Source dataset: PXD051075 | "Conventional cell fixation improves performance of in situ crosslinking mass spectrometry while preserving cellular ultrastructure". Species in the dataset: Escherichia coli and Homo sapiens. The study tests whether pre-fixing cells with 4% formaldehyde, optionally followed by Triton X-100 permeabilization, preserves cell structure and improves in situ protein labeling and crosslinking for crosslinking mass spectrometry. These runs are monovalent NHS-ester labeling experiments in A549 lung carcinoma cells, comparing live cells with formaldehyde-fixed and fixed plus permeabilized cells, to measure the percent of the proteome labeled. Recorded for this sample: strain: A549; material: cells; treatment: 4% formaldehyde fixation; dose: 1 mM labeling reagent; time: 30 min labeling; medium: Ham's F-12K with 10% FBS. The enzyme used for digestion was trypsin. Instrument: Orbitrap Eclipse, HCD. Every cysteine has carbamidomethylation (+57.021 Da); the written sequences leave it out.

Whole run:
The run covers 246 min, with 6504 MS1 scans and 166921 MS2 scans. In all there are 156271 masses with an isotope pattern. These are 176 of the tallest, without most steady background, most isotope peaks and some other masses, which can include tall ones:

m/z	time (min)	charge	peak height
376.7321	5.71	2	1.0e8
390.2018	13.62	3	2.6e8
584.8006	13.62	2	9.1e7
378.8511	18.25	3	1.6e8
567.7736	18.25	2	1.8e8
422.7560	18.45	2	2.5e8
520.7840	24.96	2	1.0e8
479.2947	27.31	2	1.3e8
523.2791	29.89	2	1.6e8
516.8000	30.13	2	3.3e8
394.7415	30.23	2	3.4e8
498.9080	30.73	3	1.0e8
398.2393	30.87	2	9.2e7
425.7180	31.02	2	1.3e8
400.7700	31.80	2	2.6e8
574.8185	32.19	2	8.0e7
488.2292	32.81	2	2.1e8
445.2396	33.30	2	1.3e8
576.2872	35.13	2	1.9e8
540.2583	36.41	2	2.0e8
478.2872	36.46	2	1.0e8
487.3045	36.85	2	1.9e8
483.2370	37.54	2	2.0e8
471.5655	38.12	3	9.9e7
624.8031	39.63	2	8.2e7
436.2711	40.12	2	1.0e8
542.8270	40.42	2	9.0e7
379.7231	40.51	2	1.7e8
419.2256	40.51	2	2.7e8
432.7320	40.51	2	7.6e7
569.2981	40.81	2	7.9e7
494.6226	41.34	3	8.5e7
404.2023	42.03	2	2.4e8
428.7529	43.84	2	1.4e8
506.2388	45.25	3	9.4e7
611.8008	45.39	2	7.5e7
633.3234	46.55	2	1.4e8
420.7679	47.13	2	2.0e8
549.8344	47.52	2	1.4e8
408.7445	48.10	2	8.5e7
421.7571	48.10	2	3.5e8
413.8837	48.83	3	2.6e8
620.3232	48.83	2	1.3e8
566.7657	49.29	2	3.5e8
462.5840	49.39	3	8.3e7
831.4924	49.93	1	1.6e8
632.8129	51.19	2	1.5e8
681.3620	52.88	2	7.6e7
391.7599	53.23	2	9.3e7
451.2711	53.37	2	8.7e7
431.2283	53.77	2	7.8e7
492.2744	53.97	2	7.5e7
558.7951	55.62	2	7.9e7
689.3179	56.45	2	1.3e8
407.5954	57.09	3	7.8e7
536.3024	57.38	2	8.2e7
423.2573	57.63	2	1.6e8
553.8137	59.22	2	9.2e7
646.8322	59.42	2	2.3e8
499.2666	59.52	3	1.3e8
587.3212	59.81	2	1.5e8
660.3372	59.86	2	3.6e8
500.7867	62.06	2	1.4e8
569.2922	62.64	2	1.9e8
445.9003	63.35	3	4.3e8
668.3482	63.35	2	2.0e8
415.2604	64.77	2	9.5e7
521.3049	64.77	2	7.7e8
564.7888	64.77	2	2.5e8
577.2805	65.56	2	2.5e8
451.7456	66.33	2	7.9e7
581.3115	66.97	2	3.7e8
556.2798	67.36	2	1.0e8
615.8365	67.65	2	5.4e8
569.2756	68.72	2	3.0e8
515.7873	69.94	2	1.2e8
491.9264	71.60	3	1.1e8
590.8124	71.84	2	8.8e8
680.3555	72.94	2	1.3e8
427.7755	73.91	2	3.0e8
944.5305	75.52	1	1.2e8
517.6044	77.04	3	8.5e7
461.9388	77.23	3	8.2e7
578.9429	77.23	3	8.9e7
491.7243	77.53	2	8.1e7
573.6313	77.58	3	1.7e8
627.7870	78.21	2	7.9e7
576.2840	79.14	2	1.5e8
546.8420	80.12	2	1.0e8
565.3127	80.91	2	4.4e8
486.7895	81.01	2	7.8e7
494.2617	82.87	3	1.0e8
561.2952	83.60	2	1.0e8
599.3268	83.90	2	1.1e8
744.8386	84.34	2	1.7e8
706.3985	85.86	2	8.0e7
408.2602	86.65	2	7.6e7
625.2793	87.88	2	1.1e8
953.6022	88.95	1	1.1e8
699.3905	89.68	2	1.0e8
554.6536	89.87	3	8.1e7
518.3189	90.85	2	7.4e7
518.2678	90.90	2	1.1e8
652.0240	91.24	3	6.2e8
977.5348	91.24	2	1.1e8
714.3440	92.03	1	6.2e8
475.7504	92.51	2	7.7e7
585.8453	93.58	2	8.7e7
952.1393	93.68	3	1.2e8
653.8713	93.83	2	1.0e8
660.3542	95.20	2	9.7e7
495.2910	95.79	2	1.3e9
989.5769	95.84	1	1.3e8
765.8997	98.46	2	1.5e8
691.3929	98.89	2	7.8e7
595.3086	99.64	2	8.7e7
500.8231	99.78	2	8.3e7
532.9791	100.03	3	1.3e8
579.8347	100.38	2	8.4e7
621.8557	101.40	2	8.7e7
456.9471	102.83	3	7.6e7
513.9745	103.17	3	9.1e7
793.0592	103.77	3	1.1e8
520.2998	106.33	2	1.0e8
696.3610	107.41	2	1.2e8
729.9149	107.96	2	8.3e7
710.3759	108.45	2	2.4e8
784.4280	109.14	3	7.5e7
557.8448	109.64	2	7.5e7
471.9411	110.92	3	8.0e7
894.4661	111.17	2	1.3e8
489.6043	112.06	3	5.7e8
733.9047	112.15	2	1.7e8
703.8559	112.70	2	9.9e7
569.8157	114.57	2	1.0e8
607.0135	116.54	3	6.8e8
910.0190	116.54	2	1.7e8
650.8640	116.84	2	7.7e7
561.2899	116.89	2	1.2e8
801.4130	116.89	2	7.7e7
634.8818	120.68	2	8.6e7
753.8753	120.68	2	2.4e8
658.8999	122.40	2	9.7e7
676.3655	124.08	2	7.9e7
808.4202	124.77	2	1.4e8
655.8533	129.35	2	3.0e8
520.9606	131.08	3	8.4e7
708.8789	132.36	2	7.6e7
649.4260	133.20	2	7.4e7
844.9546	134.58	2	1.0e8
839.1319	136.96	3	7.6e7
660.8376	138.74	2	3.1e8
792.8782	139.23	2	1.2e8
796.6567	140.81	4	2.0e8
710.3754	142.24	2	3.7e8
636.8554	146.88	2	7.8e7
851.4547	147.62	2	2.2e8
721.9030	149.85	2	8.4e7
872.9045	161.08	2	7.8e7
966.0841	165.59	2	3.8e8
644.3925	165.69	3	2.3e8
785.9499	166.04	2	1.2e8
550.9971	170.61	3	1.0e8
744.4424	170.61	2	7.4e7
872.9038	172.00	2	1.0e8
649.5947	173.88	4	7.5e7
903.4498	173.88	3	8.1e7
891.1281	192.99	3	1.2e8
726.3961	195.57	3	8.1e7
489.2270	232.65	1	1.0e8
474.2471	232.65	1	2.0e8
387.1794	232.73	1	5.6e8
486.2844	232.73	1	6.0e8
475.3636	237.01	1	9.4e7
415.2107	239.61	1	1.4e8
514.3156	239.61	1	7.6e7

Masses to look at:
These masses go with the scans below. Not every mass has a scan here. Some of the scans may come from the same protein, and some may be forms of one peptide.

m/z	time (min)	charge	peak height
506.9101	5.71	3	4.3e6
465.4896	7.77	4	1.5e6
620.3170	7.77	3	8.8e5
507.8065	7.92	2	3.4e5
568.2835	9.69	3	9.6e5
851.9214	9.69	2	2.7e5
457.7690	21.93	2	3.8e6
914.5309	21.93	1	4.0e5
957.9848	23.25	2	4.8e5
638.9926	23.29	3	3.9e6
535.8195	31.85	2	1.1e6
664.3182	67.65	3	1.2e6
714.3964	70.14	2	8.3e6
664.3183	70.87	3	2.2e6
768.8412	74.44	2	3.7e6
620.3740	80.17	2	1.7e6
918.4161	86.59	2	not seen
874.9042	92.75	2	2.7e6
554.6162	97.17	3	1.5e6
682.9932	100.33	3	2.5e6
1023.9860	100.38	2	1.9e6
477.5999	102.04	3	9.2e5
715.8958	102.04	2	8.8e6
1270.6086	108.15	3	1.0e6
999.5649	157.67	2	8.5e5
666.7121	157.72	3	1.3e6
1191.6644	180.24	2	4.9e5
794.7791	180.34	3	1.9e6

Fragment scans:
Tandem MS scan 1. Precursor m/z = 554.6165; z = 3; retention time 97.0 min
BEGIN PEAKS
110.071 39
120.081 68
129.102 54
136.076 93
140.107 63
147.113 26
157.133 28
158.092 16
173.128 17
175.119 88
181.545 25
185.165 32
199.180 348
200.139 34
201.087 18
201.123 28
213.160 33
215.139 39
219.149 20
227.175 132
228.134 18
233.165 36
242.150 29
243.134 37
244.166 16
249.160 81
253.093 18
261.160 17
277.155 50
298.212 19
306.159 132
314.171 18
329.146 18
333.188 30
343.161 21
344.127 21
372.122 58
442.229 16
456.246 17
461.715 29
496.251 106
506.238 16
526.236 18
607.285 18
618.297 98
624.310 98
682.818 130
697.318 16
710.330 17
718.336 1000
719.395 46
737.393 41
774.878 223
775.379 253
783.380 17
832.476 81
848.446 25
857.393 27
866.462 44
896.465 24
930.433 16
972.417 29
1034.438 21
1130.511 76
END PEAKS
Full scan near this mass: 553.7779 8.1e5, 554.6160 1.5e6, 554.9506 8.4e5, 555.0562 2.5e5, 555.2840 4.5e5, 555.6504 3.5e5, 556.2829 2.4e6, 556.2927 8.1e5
Peak annotations: 718.336 = y11++; 199.180 = a2+; 775.379 = y12++ M+1; 774.878 = y12++; 306.159 = y2+; 227.175 = b2+; 682.818 = y10++; 618.297 = y9++; 175.119 = y1+; 461.715 = y7++; 1034.438 = y8-NH3+; 298.212 = b3+; 526.236 = y8++; 314.171 = internal EK[Propionyl]; 201.087 = internal AE; 506.238 = y4+; 158.092 = y1-NH3+
Candidates:
- LLAEK[Propionyl]EREMAEMR (prob. 0.90)
Source protein: Prelamin-A/C (LMNA, P02545)

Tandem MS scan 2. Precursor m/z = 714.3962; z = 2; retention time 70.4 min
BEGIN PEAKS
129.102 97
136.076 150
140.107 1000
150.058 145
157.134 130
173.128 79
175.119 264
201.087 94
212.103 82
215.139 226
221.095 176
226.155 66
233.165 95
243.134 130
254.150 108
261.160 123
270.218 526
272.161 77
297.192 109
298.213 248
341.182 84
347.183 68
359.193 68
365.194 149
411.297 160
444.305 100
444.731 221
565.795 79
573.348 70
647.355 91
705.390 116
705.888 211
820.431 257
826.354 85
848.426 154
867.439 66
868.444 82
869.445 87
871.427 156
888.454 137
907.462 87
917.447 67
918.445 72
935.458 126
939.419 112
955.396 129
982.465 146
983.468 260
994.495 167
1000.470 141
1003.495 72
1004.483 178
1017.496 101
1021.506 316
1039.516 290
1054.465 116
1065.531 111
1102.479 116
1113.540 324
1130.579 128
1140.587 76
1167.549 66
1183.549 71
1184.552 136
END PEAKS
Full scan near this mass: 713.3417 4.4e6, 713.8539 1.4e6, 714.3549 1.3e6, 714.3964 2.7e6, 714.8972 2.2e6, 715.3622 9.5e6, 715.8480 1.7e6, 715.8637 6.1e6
Peak annotations: 270.218 = a2+; 175.119 = y1+; 298.213 = b2+; 444.731 = y7++; 705.888 = parent-NH3++; 411.297 = b3+; 871.427 = y7-NH3+; 1000.470 = y8-NH3+; 888.454 = y7+; 157.134 = a1+; 1130.579 = y9+; 705.390 = parent-H2O++; 1017.496 = y8+; 444.305 = y3+; 565.795 = y9++; 1140.587 = b9+; 573.348 = y4+
Candidates:
- K[Propionyl]LLEGEEERLR (prob. 0.75)
- [Propionyl]-KLLEGEEERLR (prob. 0.10)
Too few site-determining ions to place the modification firmly.
Source protein: Prelamin-A/C (LMNA, P02545)

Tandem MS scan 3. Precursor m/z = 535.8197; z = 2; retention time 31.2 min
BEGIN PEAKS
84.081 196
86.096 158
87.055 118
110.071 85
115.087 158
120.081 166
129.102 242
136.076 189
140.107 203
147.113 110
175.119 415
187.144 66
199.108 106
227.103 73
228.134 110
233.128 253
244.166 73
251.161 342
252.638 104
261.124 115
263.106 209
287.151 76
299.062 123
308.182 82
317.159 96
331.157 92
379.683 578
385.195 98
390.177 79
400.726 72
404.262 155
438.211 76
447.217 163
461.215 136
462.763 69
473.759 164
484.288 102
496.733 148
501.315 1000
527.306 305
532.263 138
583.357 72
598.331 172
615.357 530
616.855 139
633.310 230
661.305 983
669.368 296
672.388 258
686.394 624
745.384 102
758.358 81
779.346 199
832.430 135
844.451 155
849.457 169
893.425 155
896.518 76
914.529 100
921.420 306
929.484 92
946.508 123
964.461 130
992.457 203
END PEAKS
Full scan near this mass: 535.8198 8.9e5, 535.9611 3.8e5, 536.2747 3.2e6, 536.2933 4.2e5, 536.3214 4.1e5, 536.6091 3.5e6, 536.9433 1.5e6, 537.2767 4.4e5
Peak annotations: 175.119 = y1+; 527.306 = parent-NH3++; 86.096 = imm L/I; 914.529 = y7+; 896.518 = b7+; 583.357 = b5+
Candidates:
- RLLAEK[Propionyl]ER (prob. 0.40)
Source protein: Prelamin-A/C (LMNA, P02545), if the peptide is right

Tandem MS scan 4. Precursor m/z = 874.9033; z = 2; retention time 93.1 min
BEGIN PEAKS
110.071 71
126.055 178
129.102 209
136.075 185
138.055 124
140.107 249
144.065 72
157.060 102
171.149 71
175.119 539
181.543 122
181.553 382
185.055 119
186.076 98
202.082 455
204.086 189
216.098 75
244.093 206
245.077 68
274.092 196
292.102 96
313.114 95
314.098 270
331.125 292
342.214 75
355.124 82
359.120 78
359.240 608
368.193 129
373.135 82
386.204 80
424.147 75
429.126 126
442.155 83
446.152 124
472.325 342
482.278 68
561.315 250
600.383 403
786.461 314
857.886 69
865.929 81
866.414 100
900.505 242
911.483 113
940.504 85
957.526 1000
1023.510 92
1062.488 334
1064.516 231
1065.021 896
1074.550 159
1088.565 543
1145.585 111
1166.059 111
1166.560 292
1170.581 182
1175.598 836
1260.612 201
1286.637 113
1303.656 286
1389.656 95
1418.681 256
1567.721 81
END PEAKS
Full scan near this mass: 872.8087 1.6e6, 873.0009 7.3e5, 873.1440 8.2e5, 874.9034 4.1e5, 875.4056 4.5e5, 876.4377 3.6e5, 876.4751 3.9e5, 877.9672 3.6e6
Peak annotations: 957.526 = y7+; 1175.598 = y9+; 359.240 = y2+; 1088.565 = y8+; 175.119 = y1+; 202.082 = b2+; 600.383 = y4+; 472.325 = y3+; 786.461 = y5+; 331.125 = b3+; 1303.656 = y10+; 314.098 = b3-NH3+; 1418.681 = y11+; 900.505 = y6+; 244.093 = internal NE; 429.126 = b4-NH3+; 446.152 = b4+; 185.055 = b2-NH3+; 1286.637 = y10-NH3+; 313.114 = b3-H2O+; 940.504 = y7-NH3+; 355.124 = internal EDQ-H2O; 373.135 = internal EDQ; 359.120 = internal NED; 342.214 = y2-NH3+; 216.098 = internal QS; 245.077 = internal ED
Candidates:
- SNEDQSMGNWQIK[Propionyl]R (prob. 0.90)
Source protein: Prelamin-A/C (LMNA, P02545)

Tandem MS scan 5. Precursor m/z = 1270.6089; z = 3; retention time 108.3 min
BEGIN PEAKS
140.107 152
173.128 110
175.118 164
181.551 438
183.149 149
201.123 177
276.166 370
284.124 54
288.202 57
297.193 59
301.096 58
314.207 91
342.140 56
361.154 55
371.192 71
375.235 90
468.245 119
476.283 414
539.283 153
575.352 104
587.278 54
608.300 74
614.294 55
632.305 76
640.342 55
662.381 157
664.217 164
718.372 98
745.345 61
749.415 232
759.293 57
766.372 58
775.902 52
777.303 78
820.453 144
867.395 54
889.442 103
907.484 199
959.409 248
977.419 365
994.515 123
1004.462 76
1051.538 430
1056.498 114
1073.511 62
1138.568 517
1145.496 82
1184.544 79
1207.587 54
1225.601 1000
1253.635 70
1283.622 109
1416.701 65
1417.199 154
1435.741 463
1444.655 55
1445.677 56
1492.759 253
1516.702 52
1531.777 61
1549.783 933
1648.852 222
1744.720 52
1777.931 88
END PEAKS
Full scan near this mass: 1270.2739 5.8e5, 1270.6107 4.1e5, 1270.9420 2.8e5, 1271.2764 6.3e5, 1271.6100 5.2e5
Peak annotations: 1225.601 = y13+; 1549.783 = y17+; 1138.568 = y12+; 1435.741 = y15+; 1051.538 = y11+; 476.283 = y4+; 276.166 = y2+; 977.419 = b9+; 1492.759 = y16+; 959.409 = b9-H2O+; 749.415 = y7+; 1648.852 = y18+; 907.484 = y9+; 201.123 = b2+; 175.118 = y1+; 662.381 = y6+; 1417.199 = y31++ M+1; 539.283 = internal PADK[Propionyl]A; 820.453 = y8+; 994.515 = y10+; 468.245 = internal PADK[Propionyl]; 173.128 = a2+; 575.352 = y5+; 718.372 = y15++; 314.207 = b3+; 375.235 = y3+; 632.305 = b6+; 371.192 = internal ADK[Propionyl]; 1416.701 = y31++; 1531.777 = y17-H2O+; 1444.655 = b13+; 614.294 = b6-H2O+; 284.124 = internal PAD; 1207.587 = y13-H2O+
Candidates:
- TVLCGTCGQPADK[Propionyl]ASASGSGAQVGGPISSGSSASSVTVTR as its M+1 isotope (prob. 0.90)
Source protein: Prelamin-A/C (LMNA, P02545)

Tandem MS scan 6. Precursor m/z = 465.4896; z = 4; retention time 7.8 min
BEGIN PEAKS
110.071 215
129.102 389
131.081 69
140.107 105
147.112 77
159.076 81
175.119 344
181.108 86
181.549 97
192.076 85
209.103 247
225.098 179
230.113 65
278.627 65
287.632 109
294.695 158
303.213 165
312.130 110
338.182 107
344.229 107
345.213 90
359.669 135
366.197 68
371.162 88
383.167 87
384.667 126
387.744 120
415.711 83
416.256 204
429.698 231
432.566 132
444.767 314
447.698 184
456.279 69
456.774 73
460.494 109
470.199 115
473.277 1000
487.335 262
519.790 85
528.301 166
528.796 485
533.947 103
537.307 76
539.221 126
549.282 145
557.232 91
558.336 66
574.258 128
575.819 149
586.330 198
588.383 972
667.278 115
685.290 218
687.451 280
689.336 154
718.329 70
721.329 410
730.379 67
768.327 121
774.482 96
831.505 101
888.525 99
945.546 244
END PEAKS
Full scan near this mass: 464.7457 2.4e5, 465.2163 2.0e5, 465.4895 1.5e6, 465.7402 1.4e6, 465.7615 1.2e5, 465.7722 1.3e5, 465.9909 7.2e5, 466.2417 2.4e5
Peak annotations: 473.277 = y9++; 588.383 = y4+; 528.796 = y10-NH3++; 175.119 = y1+; 444.767 = y8++; 687.451 = y5+; 487.335 = y3+; 945.546 = y9+; 685.290 = b7+; 110.071 = imm H; 416.256 = y7++; 225.098 = internal SH; 528.301 = y10-H2O++; 303.213 = y2+; 294.695 = y4++; 384.667 = b8-H2O++; 539.221 = b6-H2O+; 768.327 = b8-H2O+; 387.744 = y6++; 667.278 = b7-H2O+; 470.199 = b5+; 312.130 = internal SSH; 344.229 = y5++; 831.505 = y7+; 888.525 = y8+; 774.482 = y6+; 557.232 = b6+; 383.167 = b4+; 159.076 = b2+; 537.307 = y10++; 131.081 = a2+; 730.379 = y14-NH3++; 230.113 = internal QT
Candidates:
- ASSHSSQTQGGGSVTK[Propionyl]KR (prob. 0.85)
Source protein: Prelamin-A/C (LMNA, P02545)

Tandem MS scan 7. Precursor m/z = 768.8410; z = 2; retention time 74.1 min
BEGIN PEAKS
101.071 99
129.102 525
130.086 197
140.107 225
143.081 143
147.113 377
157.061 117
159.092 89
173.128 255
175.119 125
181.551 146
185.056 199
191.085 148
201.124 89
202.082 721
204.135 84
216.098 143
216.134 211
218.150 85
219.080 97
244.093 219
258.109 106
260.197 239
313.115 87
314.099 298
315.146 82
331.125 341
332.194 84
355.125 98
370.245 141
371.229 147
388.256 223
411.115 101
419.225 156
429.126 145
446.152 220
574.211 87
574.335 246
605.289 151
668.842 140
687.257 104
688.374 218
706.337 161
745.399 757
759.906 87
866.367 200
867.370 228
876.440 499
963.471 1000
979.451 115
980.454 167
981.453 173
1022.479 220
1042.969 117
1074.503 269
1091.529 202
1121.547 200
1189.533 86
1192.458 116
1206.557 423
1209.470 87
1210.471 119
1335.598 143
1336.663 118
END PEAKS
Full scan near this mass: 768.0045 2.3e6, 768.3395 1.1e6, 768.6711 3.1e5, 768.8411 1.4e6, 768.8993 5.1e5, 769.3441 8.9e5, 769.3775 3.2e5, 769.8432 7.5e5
Against scan 4, the neutral mass is about 212.12 Da lighter. The peaks in common include scan 4's b2+, b3+ and b4+. Moved by the same mass: that scan's y2+ to 147.113 (y1+ here), y3+ to 260.197 (y2+ here), y4+ to 388.256 (y3+ here), y5+ to 574.335 (y4+ here), y6+ to 688.374 (y5+ here).
Peak annotations: 963.471 = y8+; 745.399 = y6+; 202.082 = b2+; 129.102 = y1-H2O+; 876.440 = y7+; 1206.557 = y10+; 147.113 = y1+; 331.125 = b3+; 314.099 = b3-NH3+; 1074.503 = y9-NH3+; 574.335 = y4+; 260.197 = y2+; 388.256 = y3+; 446.152 = b4+; 244.093 = internal NE; 688.374 = y5+; 1091.529 = y9+; 185.056 = b2-NH3+; 130.086 = y1-NH3+; 191.085 = internal SM-CO; 371.229 = y3-NH3+; 429.126 = b4-NH3+; 216.098 = internal QS; 1335.598 = y11+; 370.245 = y3-H2O+; 101.071 = imm Q; 219.080 = internal SM; 159.092 = imm W; 574.211 = b5+; 313.115 = b3-H2O+; 1189.533 = y10-NH3+; 315.146 = internal WQ
Candidates:
- SNEDQSMGNWQIK (prob. 0.99)
Source protein: Prelamin-A/C (LMNA, P02545)

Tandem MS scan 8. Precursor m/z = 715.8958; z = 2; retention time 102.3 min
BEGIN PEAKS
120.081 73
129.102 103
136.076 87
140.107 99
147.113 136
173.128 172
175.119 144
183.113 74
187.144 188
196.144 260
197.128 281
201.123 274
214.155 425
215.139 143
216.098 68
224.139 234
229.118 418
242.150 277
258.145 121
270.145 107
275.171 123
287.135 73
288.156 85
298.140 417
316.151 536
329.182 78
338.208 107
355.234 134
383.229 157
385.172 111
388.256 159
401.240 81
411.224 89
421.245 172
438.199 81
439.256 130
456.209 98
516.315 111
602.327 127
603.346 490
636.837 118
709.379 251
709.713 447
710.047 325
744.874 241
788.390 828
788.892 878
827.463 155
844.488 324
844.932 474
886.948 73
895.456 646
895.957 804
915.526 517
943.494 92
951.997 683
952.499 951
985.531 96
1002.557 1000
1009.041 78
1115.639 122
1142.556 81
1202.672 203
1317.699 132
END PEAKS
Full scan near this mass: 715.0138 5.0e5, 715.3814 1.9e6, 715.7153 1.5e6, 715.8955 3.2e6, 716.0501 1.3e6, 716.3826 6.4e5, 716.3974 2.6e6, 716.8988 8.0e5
Peak annotations: 1002.557 = y9+; 316.151 = b3+; 915.526 = y8+; 603.346 = y5+; 229.118 = b2+; 298.140 = b3-H2O+; 844.488 = y7+; 201.123 = a2+; 1202.672 = y11+; 388.256 = y3+; 827.463 = y7-NH3+; 147.113 = y1+; 1317.699 = y12+; 275.171 = y2+; 1115.639 = y10+; 258.145 = y2-NH3+; 516.315 = y4+; 129.102 = y1-H2O+; 985.531 = y9-NH3+; 411.224 = b4-H2O+; 288.156 = a3+; 329.182 = internal QLS; 287.135 = internal SAQ
Candidates:
- IDSLSAQLSQLQK (prob. 0.99)
Source protein: Prelamin-A/C (LMNA, P02545)

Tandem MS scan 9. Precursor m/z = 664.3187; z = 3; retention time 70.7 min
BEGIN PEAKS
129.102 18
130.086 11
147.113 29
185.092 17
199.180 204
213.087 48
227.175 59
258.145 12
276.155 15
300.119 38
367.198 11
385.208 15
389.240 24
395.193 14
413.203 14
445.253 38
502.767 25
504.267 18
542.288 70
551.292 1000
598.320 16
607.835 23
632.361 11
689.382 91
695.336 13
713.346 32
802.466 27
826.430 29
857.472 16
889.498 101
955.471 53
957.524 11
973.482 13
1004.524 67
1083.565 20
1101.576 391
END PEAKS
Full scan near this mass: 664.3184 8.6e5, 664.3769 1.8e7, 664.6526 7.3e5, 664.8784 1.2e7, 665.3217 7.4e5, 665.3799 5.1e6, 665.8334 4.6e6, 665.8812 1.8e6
Peak annotations: 957.524 = y7+
Candidates:
- NKSNEDQSMGNWQIK[Propionyl]R (prob. 0.35)
Source protein: Prelamin-A/C (LMNA, P02545), if the peptide is right

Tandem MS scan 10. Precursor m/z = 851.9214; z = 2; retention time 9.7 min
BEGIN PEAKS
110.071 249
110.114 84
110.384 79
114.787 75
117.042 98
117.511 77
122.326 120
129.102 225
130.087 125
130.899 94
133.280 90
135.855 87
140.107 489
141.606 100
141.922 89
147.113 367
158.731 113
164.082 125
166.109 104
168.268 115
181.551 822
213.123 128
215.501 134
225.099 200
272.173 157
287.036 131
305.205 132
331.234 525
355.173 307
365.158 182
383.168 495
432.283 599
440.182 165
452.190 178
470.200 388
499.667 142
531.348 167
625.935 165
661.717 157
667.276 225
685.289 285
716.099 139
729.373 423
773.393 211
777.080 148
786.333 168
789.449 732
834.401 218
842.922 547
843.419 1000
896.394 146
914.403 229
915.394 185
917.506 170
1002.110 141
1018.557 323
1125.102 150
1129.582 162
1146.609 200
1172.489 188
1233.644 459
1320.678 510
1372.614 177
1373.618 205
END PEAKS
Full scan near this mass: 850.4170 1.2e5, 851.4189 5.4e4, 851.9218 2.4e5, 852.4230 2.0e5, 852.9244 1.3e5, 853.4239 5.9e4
Against scan 6, this peptide measures about 156.10 Da lighter. The peaks in common include that scan's b4+, b5+ and b7+. Moved by the same mass: scan 6's y2+ to 147.113 (y1+ here), y3+ to 331.234 (y2+ here), y4+ to 432.283 (y3+ here), y5+ to 531.348 (y4+ here), y9+ to 789.449 (y8+ here).
Peak annotations: 843.419 = parent-H2O++ M+1; 789.449 = y8+; 432.283 = y3+; 842.922 = parent-H2O++; 331.234 = y2+; 1320.678 = y13+; 383.168 = b4+; 1233.644 = y12+; 729.373 = y14++; 470.200 = b5+; 147.113 = y1+; 1018.557 = y10+; 355.173 = a4+; 685.289 = b7+; 110.071 = imm H; 914.403 = b9+; 129.102 = y1-H2O+; 667.276 = b7-H2O+; 1373.618 = b15+ M+1; 225.099 = internal SH; 1146.609 = y11+; 1172.489 = b13+; 365.158 = b4-H2O+; 452.190 = b5-H2O+; 1372.614 = b15+; 917.506 = y9+; 786.333 = b8+; 531.348 = y4+; 1129.582 = y11-NH3+; 896.394 = b9-H2O+; 130.087 = y1-NH3+
Candidates:
- ASSHSSQTQGGGSVTK[Propionyl]K (prob. 0.90)
Source protein: Prelamin-A/C (LMNA, P02545)

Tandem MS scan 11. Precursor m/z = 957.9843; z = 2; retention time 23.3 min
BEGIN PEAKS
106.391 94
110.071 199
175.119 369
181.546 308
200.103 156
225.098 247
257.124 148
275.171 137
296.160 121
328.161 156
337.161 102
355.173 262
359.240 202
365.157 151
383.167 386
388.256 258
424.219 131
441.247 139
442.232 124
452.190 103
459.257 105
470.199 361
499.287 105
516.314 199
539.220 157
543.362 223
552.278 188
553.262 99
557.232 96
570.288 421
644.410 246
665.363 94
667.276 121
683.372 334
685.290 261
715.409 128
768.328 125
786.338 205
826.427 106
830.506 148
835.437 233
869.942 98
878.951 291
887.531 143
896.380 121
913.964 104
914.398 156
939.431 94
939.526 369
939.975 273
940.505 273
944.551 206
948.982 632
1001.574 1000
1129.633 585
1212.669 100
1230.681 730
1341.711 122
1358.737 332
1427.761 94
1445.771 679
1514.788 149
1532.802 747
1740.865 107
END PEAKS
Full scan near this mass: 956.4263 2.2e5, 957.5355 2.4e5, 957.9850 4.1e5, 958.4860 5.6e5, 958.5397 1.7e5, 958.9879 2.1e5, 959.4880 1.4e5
Compared with scan 6, the neutral mass is about 56.02 Da heavier. The peaks in common include scan 6's b4+, b5+, b6+, b7+ and y1+. Moved by the same mass: scan 6's y2+ to 359.240, y3+ to 543.362, y4+ to 644.410, y6+ to 830.506, y7+ to 887.531.
Peak annotations: 1001.574 = y9+; 1532.802 = y14+; 1230.681 = y11+; 1445.771 = y13+; 948.982 = parent-H2O++; 1129.633 = y10+; 383.167 = b4+; 175.119 = y1+; 470.199 = b5+; 1358.737 = y12+; 878.951 = y16++; 355.173 = a4+; 685.290 = b7+; 225.098 = internal SH; 644.410 = y4+; 835.437 = y15++; 543.362 = y3+; 944.551 = y8+; 786.338 = b8+; 359.240 = y2+; 110.071 = imm H; 539.220 = b6-H2O+; 914.398 = b9+; 365.157 = b4-H2O+; 1514.788 = y14-H2O+; 830.506 = y6+; 887.531 = y7+; 768.328 = b8-H2O+; 1341.711 = y12-NH3+; 896.380 = b9-H2O+; 667.276 = b7-H2O+; 1740.865 = b17+; 826.427 = y15-H2O++; 452.190 = b5-H2O+; 1212.669 = y11-H2O+; 869.942 = y16-H2O++; 557.232 = b6+; 1427.761 = y13-H2O+
Candidates:
- ASSHSSQTQGGGSVTK[Propionyl]K[Propionyl]R (prob. 0.90)
Source protein: Prelamin-A/C (LMNA, P02545)

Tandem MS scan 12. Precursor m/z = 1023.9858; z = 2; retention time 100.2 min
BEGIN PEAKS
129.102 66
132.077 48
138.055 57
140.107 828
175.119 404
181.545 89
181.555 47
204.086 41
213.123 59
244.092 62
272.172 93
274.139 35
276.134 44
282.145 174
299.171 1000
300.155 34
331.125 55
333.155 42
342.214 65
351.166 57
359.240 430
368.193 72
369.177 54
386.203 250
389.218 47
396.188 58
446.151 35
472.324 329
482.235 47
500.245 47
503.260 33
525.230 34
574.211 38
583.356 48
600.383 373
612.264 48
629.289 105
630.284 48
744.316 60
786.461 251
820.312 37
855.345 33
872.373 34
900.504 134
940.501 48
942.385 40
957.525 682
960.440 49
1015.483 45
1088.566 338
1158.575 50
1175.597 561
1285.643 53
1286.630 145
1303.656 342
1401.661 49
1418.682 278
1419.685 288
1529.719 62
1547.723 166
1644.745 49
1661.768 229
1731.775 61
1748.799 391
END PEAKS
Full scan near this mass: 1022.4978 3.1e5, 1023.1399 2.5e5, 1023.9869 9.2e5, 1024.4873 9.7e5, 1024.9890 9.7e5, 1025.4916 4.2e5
Relative to scan 4, this peptide measures about 298.17 Da heavier. The peaks in common include scan 4's y4+, y5+, y6+, y7+, y8+, y9+, y10+ and y11+. Moved by the same mass: that scan's b2+ to 500.245 (b4+ here), b3+ to 629.289 (b5+ here), b4+ to 744.316 (b6+ here).
Peak annotations: 299.171 = b2+; 957.525 = y7+; 1175.597 = y9+; 359.240 = y2+; 175.119 = y1+; 1748.799 = y14+; 600.383 = y4+; 1303.656 = y10+; 1088.566 = y8+; 472.324 = y3+; 1419.685 = y11+ M+1; 1418.682 = y11+; 786.461 = y5+; 386.203 = b3+; 1661.768 = y13+; 282.145 = b2-NH3+; 1547.723 = y12+; 1286.630 = y10-NH3+; 900.504 = y6+; 629.289 = b5+; 368.193 = b3-H2O+; 342.214 = y2-NH3+; 1529.719 = y12-H2O+; 244.092 = internal NE; 1731.775 = y14-NH3+; 744.316 = b6+; 331.125 = internal SNE; 369.177 = b3-NH3+; 1285.643 = y10-H2O+; 1158.575 = y9-NH3+; 1401.661 = y11-NH3+; 1644.745 = y13-NH3+; 940.501 = y7-NH3+; 612.264 = b5-NH3+; 583.356 = y4-NH3+; 500.245 = b4+; 482.235 = b4-H2O+; 942.385 = b8-NH3+; 446.151 = internal SNED; 872.373 = b7+; 855.345 = b7-NH3+
Candidates:
- NK[Propionyl]SNEDQSMGNWQIK[Propionyl]R (prob. 0.90)
Source protein: Prelamin-A/C (LMNA, P02545)

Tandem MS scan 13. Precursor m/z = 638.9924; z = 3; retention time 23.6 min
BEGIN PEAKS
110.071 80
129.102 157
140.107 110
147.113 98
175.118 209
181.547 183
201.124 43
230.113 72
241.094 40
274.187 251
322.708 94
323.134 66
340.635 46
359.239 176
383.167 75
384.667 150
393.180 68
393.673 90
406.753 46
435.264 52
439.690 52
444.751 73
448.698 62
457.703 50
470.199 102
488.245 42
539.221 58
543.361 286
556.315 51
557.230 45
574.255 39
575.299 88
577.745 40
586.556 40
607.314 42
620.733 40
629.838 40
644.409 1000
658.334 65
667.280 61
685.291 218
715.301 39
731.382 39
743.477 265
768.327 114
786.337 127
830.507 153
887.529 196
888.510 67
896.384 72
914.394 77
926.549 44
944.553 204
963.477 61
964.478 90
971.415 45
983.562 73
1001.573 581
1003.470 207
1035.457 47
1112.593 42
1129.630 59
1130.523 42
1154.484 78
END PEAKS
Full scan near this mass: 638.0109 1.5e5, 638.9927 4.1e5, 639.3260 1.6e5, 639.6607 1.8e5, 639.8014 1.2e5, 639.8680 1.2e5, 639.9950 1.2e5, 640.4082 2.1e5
Same neutral mass as scan 11, at another charge and at about the same time. Recurring here: scan 11's y2+, y3+, y4+, y6+, y7+, y8+, y9+ and y10+.
Peak annotations: 644.409 = y4+; 1001.573 = y9+; 543.361 = y3+; 743.477 = y5+; 685.291 = b7+; 175.118 = y1+; 944.553 = y8+; 887.529 = y7+; 359.239 = y2+; 830.507 = y6+; 384.667 = b8-H2O++; 786.337 = b8+; 768.327 = b8-H2O+; 470.199 = b5+; 322.708 = y4++; 393.673 = b8++; 110.071 = imm H; 1154.484 = b13-H2O+; 914.394 = b9+; 383.167 = b4+; 983.562 = y9-H2O+; 230.113 = internal QT; 896.384 = b9-H2O+; 448.698 = b9-H2O++; 667.280 = b7-H2O+; 1129.630 = y10+; 539.221 = b6-H2O+; 435.264 = y7-H2O++; 556.315 = y10-H2O++; 457.703 = b9++; 406.753 = y6-H2O++; 557.230 = b6+; 971.415 = b10+; 926.549 = y8-H2O+; 201.124 = internal VT; 577.745 = b13-H2O++
Candidates:
- ASSHSSQTQGGGSVTK[Propionyl]K[Propionyl]R (prob. 0.90)
Source protein: Prelamin-A/C (LMNA, P02545)

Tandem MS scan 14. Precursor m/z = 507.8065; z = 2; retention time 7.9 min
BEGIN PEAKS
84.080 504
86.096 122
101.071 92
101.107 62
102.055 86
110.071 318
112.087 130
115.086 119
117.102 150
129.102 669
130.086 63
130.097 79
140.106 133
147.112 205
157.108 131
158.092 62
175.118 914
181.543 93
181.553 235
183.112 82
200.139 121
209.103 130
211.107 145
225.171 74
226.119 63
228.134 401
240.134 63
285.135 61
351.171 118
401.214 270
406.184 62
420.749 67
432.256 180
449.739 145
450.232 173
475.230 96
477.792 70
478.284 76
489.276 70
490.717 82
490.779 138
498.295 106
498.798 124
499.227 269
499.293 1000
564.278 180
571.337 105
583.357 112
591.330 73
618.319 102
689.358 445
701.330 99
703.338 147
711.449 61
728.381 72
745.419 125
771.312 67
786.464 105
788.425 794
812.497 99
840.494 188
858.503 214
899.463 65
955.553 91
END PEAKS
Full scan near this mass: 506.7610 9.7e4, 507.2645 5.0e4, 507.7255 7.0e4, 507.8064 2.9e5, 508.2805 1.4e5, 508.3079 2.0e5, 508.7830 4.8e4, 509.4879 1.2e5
Peak annotations: 499.293 = parent-NH3++; 175.118 = y1+; 84.080 = imm K-NH3; 858.503 = y7+; 840.494 = b7+; 432.256 = y3+; 157.108 = y1-H2O+; 112.087 = imm R-NH3; 745.419 = y6+; 498.798 = parent-H2O++; 86.096 = imm L/I; 583.357 = b5+; 812.497 = a7+; 102.055 = imm E; 420.749 = b7++; 158.092 = y1-NH3+; 101.107 = imm K; 711.449 = b6+
Candidates:
- RLLAEKER (prob. 0.98)
Source protein: Prelamin-A/C (LMNA, P02545)
Looks chimeric with: VQVAEEGKR/2 at m/z 508.28, with 228.134 = b2+; 489.276 = y4+; 618.319 = y5+; 689.358 = y6+; 788.425 = y7+

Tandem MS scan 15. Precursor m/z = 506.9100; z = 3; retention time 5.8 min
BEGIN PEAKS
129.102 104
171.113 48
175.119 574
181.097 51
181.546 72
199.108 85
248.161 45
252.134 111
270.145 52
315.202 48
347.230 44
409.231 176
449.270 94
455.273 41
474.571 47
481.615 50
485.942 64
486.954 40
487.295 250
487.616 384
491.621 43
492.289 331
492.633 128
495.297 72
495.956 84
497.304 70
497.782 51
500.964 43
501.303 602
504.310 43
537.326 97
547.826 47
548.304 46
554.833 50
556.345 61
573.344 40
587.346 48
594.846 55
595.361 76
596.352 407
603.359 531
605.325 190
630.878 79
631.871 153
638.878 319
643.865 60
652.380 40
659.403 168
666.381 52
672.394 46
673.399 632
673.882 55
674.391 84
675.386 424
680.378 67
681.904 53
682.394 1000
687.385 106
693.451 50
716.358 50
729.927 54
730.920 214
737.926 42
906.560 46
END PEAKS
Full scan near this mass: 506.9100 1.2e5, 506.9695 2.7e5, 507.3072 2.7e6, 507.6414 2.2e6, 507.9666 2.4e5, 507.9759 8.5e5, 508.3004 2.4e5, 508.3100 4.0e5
Relative to scan 10, the neutral mass is about 184.12 Da lighter. Moved by the same mass: that scan's y3+ to 248.161 (y2+ here), y4+ to 347.230 (y3+ here), y8+ to 605.325 (y7+ here).
Peak annotations: 605.325 = y7+; 129.102 = y1-H2O+; 716.358 = y8-NH3+; 548.304 = y6+; 248.161 = y2+; 347.230 = y3+
Candidates:
- ASSHSSQTQGGGSVTK (prob. 0.90)
Source protein: Prelamin-A/C (LMNA, P02545)

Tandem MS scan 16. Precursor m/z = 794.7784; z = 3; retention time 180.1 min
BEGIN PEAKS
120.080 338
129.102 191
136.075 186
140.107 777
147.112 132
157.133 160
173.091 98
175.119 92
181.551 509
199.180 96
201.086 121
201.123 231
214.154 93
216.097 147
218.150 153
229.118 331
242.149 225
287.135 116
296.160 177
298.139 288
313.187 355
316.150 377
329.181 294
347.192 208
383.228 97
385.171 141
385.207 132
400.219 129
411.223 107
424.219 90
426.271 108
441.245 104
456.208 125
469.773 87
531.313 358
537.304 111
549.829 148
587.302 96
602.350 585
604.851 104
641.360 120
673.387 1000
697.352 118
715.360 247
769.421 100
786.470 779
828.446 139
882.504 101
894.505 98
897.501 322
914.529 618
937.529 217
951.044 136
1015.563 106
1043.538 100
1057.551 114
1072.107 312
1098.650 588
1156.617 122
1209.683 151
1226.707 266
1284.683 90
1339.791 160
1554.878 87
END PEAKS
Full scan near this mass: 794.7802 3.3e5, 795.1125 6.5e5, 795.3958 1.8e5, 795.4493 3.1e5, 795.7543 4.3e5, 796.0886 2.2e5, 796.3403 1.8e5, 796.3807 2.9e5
Against scan 8, the neutral mass is about 951.54 Da heavier. Shared peaks include that scan's b2+, b3+ and y1+. Shifted by that mass: scan 8's y2+ to 1226.707 (y10+ here), y3+ to 1339.791 (y11+ here), y5+ to 1554.878 (y13+ here).
Peak annotations: 673.387 = y6+; 786.470 = y7+; 914.529 = y8+; 1098.650 = y9+; 602.350 = y5+; 316.150 = b3+; 531.313 = y4+; 313.187 = internal QK[Propionyl]; 229.118 = b2+; 897.501 = y8-NH3+; 329.181 = y3-H2O+; 298.139 = b3-H2O+; 1226.707 = y10+; 715.360 = b7+; 201.123 = a2+; 242.149 = internal QL; 347.192 = y3+; 129.102 = y1-H2O+; 1339.791 = y11+; 218.150 = y2+; 1209.683 = y10-NH3+; 549.829 = y9++; 216.097 = internal SQ; 828.446 = b8+; 147.112 = y1+; 385.207 = internal AK[Propionyl]E; 400.219 = internal LSAQ; 1156.617 = b11+; 201.086 = internal EA; 697.352 = b7-H2O+; 287.135 = internal SAQ; 426.271 = internal LQK[Propionyl]; 411.223 = b4-H2O+; 604.851 = y10-H2O++; 441.245 = internal QK[Propionyl]Q; 1043.538 = b10+; 173.091 = internal EA-CO; 587.302 = b6+; 214.154 = internal QL-CO; 1284.683 = b12+; 1554.878 = y13+
Candidates:
- IDSLSAQLSQLQK[Propionyl]QLAAK[Propionyl]EAK (prob. 0.90)
Source protein: Prelamin-A/C (LMNA, P02545)

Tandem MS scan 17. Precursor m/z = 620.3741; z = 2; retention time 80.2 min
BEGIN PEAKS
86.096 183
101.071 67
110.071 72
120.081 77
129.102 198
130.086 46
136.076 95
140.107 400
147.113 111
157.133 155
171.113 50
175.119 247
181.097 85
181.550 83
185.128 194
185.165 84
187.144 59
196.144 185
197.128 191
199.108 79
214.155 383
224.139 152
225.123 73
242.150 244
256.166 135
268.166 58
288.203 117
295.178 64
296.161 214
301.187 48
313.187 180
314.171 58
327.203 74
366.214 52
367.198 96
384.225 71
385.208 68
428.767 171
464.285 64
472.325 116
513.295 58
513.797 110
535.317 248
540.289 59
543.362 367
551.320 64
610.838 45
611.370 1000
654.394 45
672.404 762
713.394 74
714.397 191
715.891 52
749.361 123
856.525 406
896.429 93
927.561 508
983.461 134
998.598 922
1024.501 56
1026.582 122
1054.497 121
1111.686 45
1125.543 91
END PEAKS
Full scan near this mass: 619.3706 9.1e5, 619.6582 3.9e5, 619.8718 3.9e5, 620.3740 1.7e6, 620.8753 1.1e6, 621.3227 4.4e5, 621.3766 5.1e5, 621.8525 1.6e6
Peak annotations: 611.370 = parent-H2O++; 998.598 = y8+; 672.404 = y5+; 927.561 = y7+; 856.525 = y6+; 214.155 = a2+; 543.362 = y4+; 175.119 = y1+; 242.150 = b2+; 296.161 = b3-NH3+; 185.128 = internal LA; 86.096 = imm L/I; 313.187 = b3+; 428.767 = y6++; 157.133 = internal LA-CO; 224.139 = b2-H2O+; 256.166 = internal AK[Propionyl]; 288.203 = y2+; 472.325 = y3+; 367.198 = b4-NH3+; 327.203 = internal AAK[Propionyl]; 225.123 = b2-NH3+; 384.225 = b4+; 385.208 = internal AK[Propionyl]E; 101.071 = a1+; 295.178 = b3-H2O+; 551.320 = b5-NH3+; 464.285 = y7++; 314.171 = internal K[Propionyl]E; 366.214 = b4-H2O+; 1111.686 = y9+; 654.394 = y5-H2O+
Candidates:
- QLAAK[Propionyl]EAK[Propionyl]LR (prob. 0.90)
Source protein: Prelamin-A/C (LMNA, P02545)

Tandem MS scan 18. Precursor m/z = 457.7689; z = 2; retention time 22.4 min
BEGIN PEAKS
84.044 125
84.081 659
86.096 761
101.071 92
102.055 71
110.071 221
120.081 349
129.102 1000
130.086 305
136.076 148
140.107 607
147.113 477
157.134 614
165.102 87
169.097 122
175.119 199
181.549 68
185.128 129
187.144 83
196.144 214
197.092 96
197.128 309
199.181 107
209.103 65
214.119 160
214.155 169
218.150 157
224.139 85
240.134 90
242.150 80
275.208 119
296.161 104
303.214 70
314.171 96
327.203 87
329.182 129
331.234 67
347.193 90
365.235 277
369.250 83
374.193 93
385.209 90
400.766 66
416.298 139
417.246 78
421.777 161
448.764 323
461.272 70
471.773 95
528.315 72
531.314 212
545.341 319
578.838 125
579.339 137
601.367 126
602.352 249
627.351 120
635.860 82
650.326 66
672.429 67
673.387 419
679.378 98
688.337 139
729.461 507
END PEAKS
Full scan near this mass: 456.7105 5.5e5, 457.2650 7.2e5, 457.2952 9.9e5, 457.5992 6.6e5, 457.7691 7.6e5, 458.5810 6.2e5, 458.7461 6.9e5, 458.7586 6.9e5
Compared with scan 17, the neutral mass is about 325.21 Da lighter. Shared peaks include scan 17's b2+. Shifted by that mass: scan 17's y3+ to 147.113 (y1+ here), y4+ to 218.150 (y2+ here), y5+ to 347.193 (y3+ here), y6+ to 531.314 (y4+ here), y7+ to 602.352 (y5+ here).
Peak annotations: 129.102 = y1-H2O+; 86.096 = imm L/I; 84.081 = imm K-NH3; 147.113 = y1+; 673.387 = y6+; 448.764 = parent-H2O++; 130.086 = y1-NH3+; 602.352 = y5+; 531.314 = y4+; 214.155 = a2+; 218.150 = y2+; 329.182 = y3-H2O+; 84.044 = imm E-H2O; 296.161 = b3-NH3+; 679.378 = b6-H2O+; 101.071 = a1+; 385.209 = internal AK[Propionyl]E; 347.193 = y3+; 327.203 = internal AAK[Propionyl]; 224.139 = b2-H2O+; 242.150 = b2+; 102.055 = imm E
Candidates:
- QLAAK[Propionyl]EAK (prob. 0.90)
Source protein: Prelamin-A/C (LMNA, P02545)

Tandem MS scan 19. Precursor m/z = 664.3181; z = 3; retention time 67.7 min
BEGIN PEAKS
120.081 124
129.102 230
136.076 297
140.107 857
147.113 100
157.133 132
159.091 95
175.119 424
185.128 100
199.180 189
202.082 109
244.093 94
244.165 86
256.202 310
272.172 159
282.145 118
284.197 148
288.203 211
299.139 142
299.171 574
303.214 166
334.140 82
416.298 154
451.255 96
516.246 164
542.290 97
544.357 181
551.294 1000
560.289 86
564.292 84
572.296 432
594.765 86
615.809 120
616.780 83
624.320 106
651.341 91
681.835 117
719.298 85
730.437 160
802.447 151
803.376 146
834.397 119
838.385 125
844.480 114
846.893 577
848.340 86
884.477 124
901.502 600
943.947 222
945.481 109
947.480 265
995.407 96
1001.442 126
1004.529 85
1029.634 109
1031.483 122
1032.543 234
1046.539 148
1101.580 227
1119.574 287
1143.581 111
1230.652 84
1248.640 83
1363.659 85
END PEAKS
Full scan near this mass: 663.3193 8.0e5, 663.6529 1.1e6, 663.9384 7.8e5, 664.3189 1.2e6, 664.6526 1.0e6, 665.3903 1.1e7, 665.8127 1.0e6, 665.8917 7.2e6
Compared with scan 12, this peptide measures about 56.02 Da lighter. The peaks in common include that scan's b2+ and y1+. Shifted by that mass: that scan's y2+ to 303.214, y3+ to 416.298, y4+ to 544.357, y5+ to 730.437, y6+ to 844.480.
Peak annotations: 901.502 = y7+; 846.893 = y14++; 299.171 = b2+; 175.119 = y1+; 1119.574 = y9+; 1032.543 = y8+; 544.357 = y4+; 303.214 = y2+; 730.437 = y5+; 416.298 = y3+; 803.376 = y13++; 838.385 = y14-NH3++; 884.477 = y7-NH3+; 615.809 = y10-NH3++; 282.145 = b2-NH3+; 681.835 = y11++; 844.480 = y6+; 202.082 = internal SN; 624.320 = y10++; 451.255 = y7++; 159.091 = imm W; 244.093 = internal NE; 560.289 = y9++
Candidates:
- NK[Propionyl]SNEDQSMGNWQIKR (prob. 0.90)
Source protein: Prelamin-A/C (LMNA, P02545)

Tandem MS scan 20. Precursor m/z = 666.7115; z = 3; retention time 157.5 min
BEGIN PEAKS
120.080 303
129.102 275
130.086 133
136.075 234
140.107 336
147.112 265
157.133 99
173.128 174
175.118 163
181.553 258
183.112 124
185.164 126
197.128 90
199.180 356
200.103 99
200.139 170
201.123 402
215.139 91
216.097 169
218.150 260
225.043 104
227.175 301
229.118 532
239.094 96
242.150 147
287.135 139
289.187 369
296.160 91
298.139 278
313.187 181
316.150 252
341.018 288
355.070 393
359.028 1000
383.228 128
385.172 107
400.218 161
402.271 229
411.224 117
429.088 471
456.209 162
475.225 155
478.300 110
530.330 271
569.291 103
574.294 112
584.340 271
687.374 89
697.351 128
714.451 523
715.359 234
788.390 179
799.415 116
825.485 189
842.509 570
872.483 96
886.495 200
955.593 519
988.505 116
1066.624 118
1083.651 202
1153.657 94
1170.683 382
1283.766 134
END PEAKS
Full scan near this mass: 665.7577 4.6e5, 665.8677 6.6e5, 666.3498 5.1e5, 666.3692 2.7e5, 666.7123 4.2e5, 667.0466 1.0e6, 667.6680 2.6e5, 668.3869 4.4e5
Relative to scan 16, the neutral mass is about 384.20 Da lighter. Shared peaks include scan 16's b2+, b3+, b7+, y1+ and y2+. Moved by the same mass: scan 16's y6+ to 289.187 (y3+ here), y7+ to 402.271 (y4+ here), y8+ to 530.330 (y5+ here), y9+ to 714.451 (y6+ here), y10+ to 842.509 (y7+ here).
Peak annotations: 842.509 = y7+; 229.118 = b2+; 714.451 = y6+; 955.593 = y8+; 201.123 = a2+; 1170.683 = y10+; 289.187 = y3+; 298.139 = b3-H2O+; 129.102 = y1-H2O+; 530.330 = y5+; 147.112 = y1+; 218.150 = y2+; 316.150 = b3+; 715.359 = b7+; 402.271 = y4+; 1083.651 = y9+; 825.485 = y7-NH3+; 313.187 = internal QK[Propionyl]; 200.139 = y2-H2O+; 216.097 = internal SQ; 400.218 = internal LSAQ; 242.150 = internal QL; 287.135 = internal SAQ; 1283.766 = y11+; 130.086 = y1-NH3+; 697.351 = b7-H2O+; 1066.624 = y9-NH3+; 411.224 = b4-H2O+; 478.300 = y8++; 569.291 = b6-H2O+; 200.103 = internal AQ; 1153.657 = y10-NH3+
Candidates:
- IDSLSAQLSQLQK[Propionyl]QLAAK (prob. 0.90)
Source protein: Prelamin-A/C (LMNA, P02545)

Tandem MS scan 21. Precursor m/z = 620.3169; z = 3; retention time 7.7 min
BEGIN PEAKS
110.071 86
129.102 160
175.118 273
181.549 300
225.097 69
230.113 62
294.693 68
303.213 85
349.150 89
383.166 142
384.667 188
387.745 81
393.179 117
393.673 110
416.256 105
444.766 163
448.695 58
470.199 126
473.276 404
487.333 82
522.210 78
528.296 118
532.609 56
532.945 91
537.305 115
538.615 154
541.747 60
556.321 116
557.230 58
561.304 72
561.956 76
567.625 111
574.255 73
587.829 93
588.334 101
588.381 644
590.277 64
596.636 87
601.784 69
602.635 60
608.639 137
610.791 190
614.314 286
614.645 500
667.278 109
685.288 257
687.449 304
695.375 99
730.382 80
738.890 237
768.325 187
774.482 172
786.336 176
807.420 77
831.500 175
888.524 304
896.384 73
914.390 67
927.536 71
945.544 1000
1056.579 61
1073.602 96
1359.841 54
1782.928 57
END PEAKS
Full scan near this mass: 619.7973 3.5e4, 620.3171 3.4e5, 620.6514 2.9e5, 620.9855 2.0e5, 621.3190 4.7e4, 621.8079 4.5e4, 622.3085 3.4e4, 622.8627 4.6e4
The same neutral mass as scan 6, at another charge and at about the same time. Shared peaks include that scan's y6++, y7+, y7++, y8+, y8++, y9+, y9++ and y10++.
Peak annotations: 945.544 = y9+; 588.381 = y4+; 614.645 = parent-NH3+++; 473.276 = y9++; 888.524 = y8+; 687.449 = y5+; 614.314 = parent-H2O+++; 175.118 = y1+; 685.288 = b7+; 738.890 = y14++; 384.667 = b8-H2O++; 768.325 = b8-H2O+; 786.336 = b8+; 831.500 = y7+; 774.482 = y6+; 444.766 = y8++; 538.615 = y15+++; 383.166 = b4+; 470.199 = b5+; 528.296 = y10-H2O++; 537.305 = y10++; 567.625 = y16+++; 393.673 = b8++; 667.278 = b7-H2O+; 416.256 = y7++; 588.334 = y11++ M+1; 695.375 = y13++; 1073.602 = y10+; 587.829 = y11++; 596.636 = y17+++; 110.071 = imm H; 303.213 = y2+; 487.333 = y3+; 387.745 = y6++; 730.382 = y14-NH3++; 807.420 = y15++; 896.384 = b9-H2O+; 927.536 = y9-H2O+; 225.097 = internal SH; 294.693 = y4++; 914.390 = b9+; 230.113 = internal QT; 1056.579 = y10-NH3+; 557.230 = b6+; 448.695 = b9-H2O++
Candidates:
- ASSHSSQTQGGGSVTK[Propionyl]KR (prob. 0.85)
Source protein: Prelamin-A/C (LMNA, P02545)

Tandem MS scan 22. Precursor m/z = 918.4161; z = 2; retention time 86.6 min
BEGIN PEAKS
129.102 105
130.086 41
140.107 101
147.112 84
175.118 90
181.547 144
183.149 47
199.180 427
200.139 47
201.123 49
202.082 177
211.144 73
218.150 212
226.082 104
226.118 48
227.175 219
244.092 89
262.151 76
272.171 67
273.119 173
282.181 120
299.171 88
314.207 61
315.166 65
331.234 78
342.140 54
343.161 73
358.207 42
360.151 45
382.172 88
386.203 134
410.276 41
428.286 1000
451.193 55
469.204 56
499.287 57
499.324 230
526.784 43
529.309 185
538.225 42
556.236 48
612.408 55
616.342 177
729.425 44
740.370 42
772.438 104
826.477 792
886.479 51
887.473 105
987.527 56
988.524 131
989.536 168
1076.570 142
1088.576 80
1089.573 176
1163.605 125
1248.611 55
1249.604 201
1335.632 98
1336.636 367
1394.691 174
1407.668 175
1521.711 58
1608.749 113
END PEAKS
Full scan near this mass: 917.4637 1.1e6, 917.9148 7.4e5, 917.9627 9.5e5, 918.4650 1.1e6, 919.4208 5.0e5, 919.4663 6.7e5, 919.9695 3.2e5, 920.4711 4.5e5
Peak annotations: -
Candidates: unknown

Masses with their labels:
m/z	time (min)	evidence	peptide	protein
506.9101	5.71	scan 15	ASSHSSQTQGGGSVTK	LMNA
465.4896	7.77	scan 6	ASSHSSQTQGGGSVTK[Propionyl]KR	LMNA
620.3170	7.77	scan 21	ASSHSSQTQGGGSVTK[Propionyl]KR	LMNA
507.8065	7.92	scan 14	RLLAEKER	LMNA
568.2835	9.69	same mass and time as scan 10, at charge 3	ASSHSSQTQGGGSVTK[Propionyl]K	LMNA
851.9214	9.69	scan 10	ASSHSSQTQGGGSVTK[Propionyl]K	LMNA
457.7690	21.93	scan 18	QLAAK[Propionyl]EAK	LMNA
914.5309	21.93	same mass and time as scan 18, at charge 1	QLAAK[Propionyl]EAK	LMNA
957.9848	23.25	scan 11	ASSHSSQTQGGGSVTK[Propionyl]K[Propionyl]R	LMNA
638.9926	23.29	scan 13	ASSHSSQTQGGGSVTK[Propionyl]K[Propionyl]R	LMNA
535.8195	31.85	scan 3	RLLAEK[Propionyl]ER (only a guess)	LMNA, if the peptide is right
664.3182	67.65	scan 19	NK[Propionyl]SNEDQSMGNWQIKR	LMNA
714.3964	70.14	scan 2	K[Propionyl]LLEGEEERLR (site uncertain)	LMNA
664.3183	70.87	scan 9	NKSNEDQSMGNWQIK[Propionyl]R (only a guess)	LMNA, if the peptide is right
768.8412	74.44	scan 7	SNEDQSMGNWQIK	LMNA
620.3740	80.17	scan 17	QLAAK[Propionyl]EAK[Propionyl]LR	LMNA
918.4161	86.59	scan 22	not assigned	-
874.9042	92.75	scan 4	SNEDQSMGNWQIK[Propionyl]R	LMNA
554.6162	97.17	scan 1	LLAEK[Propionyl]EREMAEMR	LMNA
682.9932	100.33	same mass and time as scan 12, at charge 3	NK[Propionyl]SNEDQSMGNWQIK[Propionyl]R	LMNA
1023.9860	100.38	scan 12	NK[Propionyl]SNEDQSMGNWQIK[Propionyl]R	LMNA
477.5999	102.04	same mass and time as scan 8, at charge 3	IDSLSAQLSQLQK	LMNA
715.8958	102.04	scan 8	IDSLSAQLSQLQK	LMNA
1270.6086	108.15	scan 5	TVLCGTCGQPADK[Propionyl]ASASGSGAQVGGPISSGSSASSVTVTR as its M+1 isotope	LMNA
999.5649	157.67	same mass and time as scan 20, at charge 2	IDSLSAQLSQLQK[Propionyl]QLAAK	LMNA
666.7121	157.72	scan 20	IDSLSAQLSQLQK[Propionyl]QLAAK	LMNA
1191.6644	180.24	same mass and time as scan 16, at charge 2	IDSLSAQLSQLQK[Propionyl]QLAAK[Propionyl]EAK	LMNA
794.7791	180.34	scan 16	IDSLSAQLSQLQK[Propionyl]QLAAK[Propionyl]EAK	LMNA

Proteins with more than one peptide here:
- Scans 1, 2, 4, 5, 6, 7, 8, 10, 11, 12, 13, 14, 15, 16, 17, 18, 19, 20 and 21: 15 peptides of Prelamin-A/C (LMNA, P02545). These scans cover residues 299-321, 336-349, 378-388, 402-419, 456-471 and 585-624 of its 664 residues. Scans 3 and 9 may belong here too.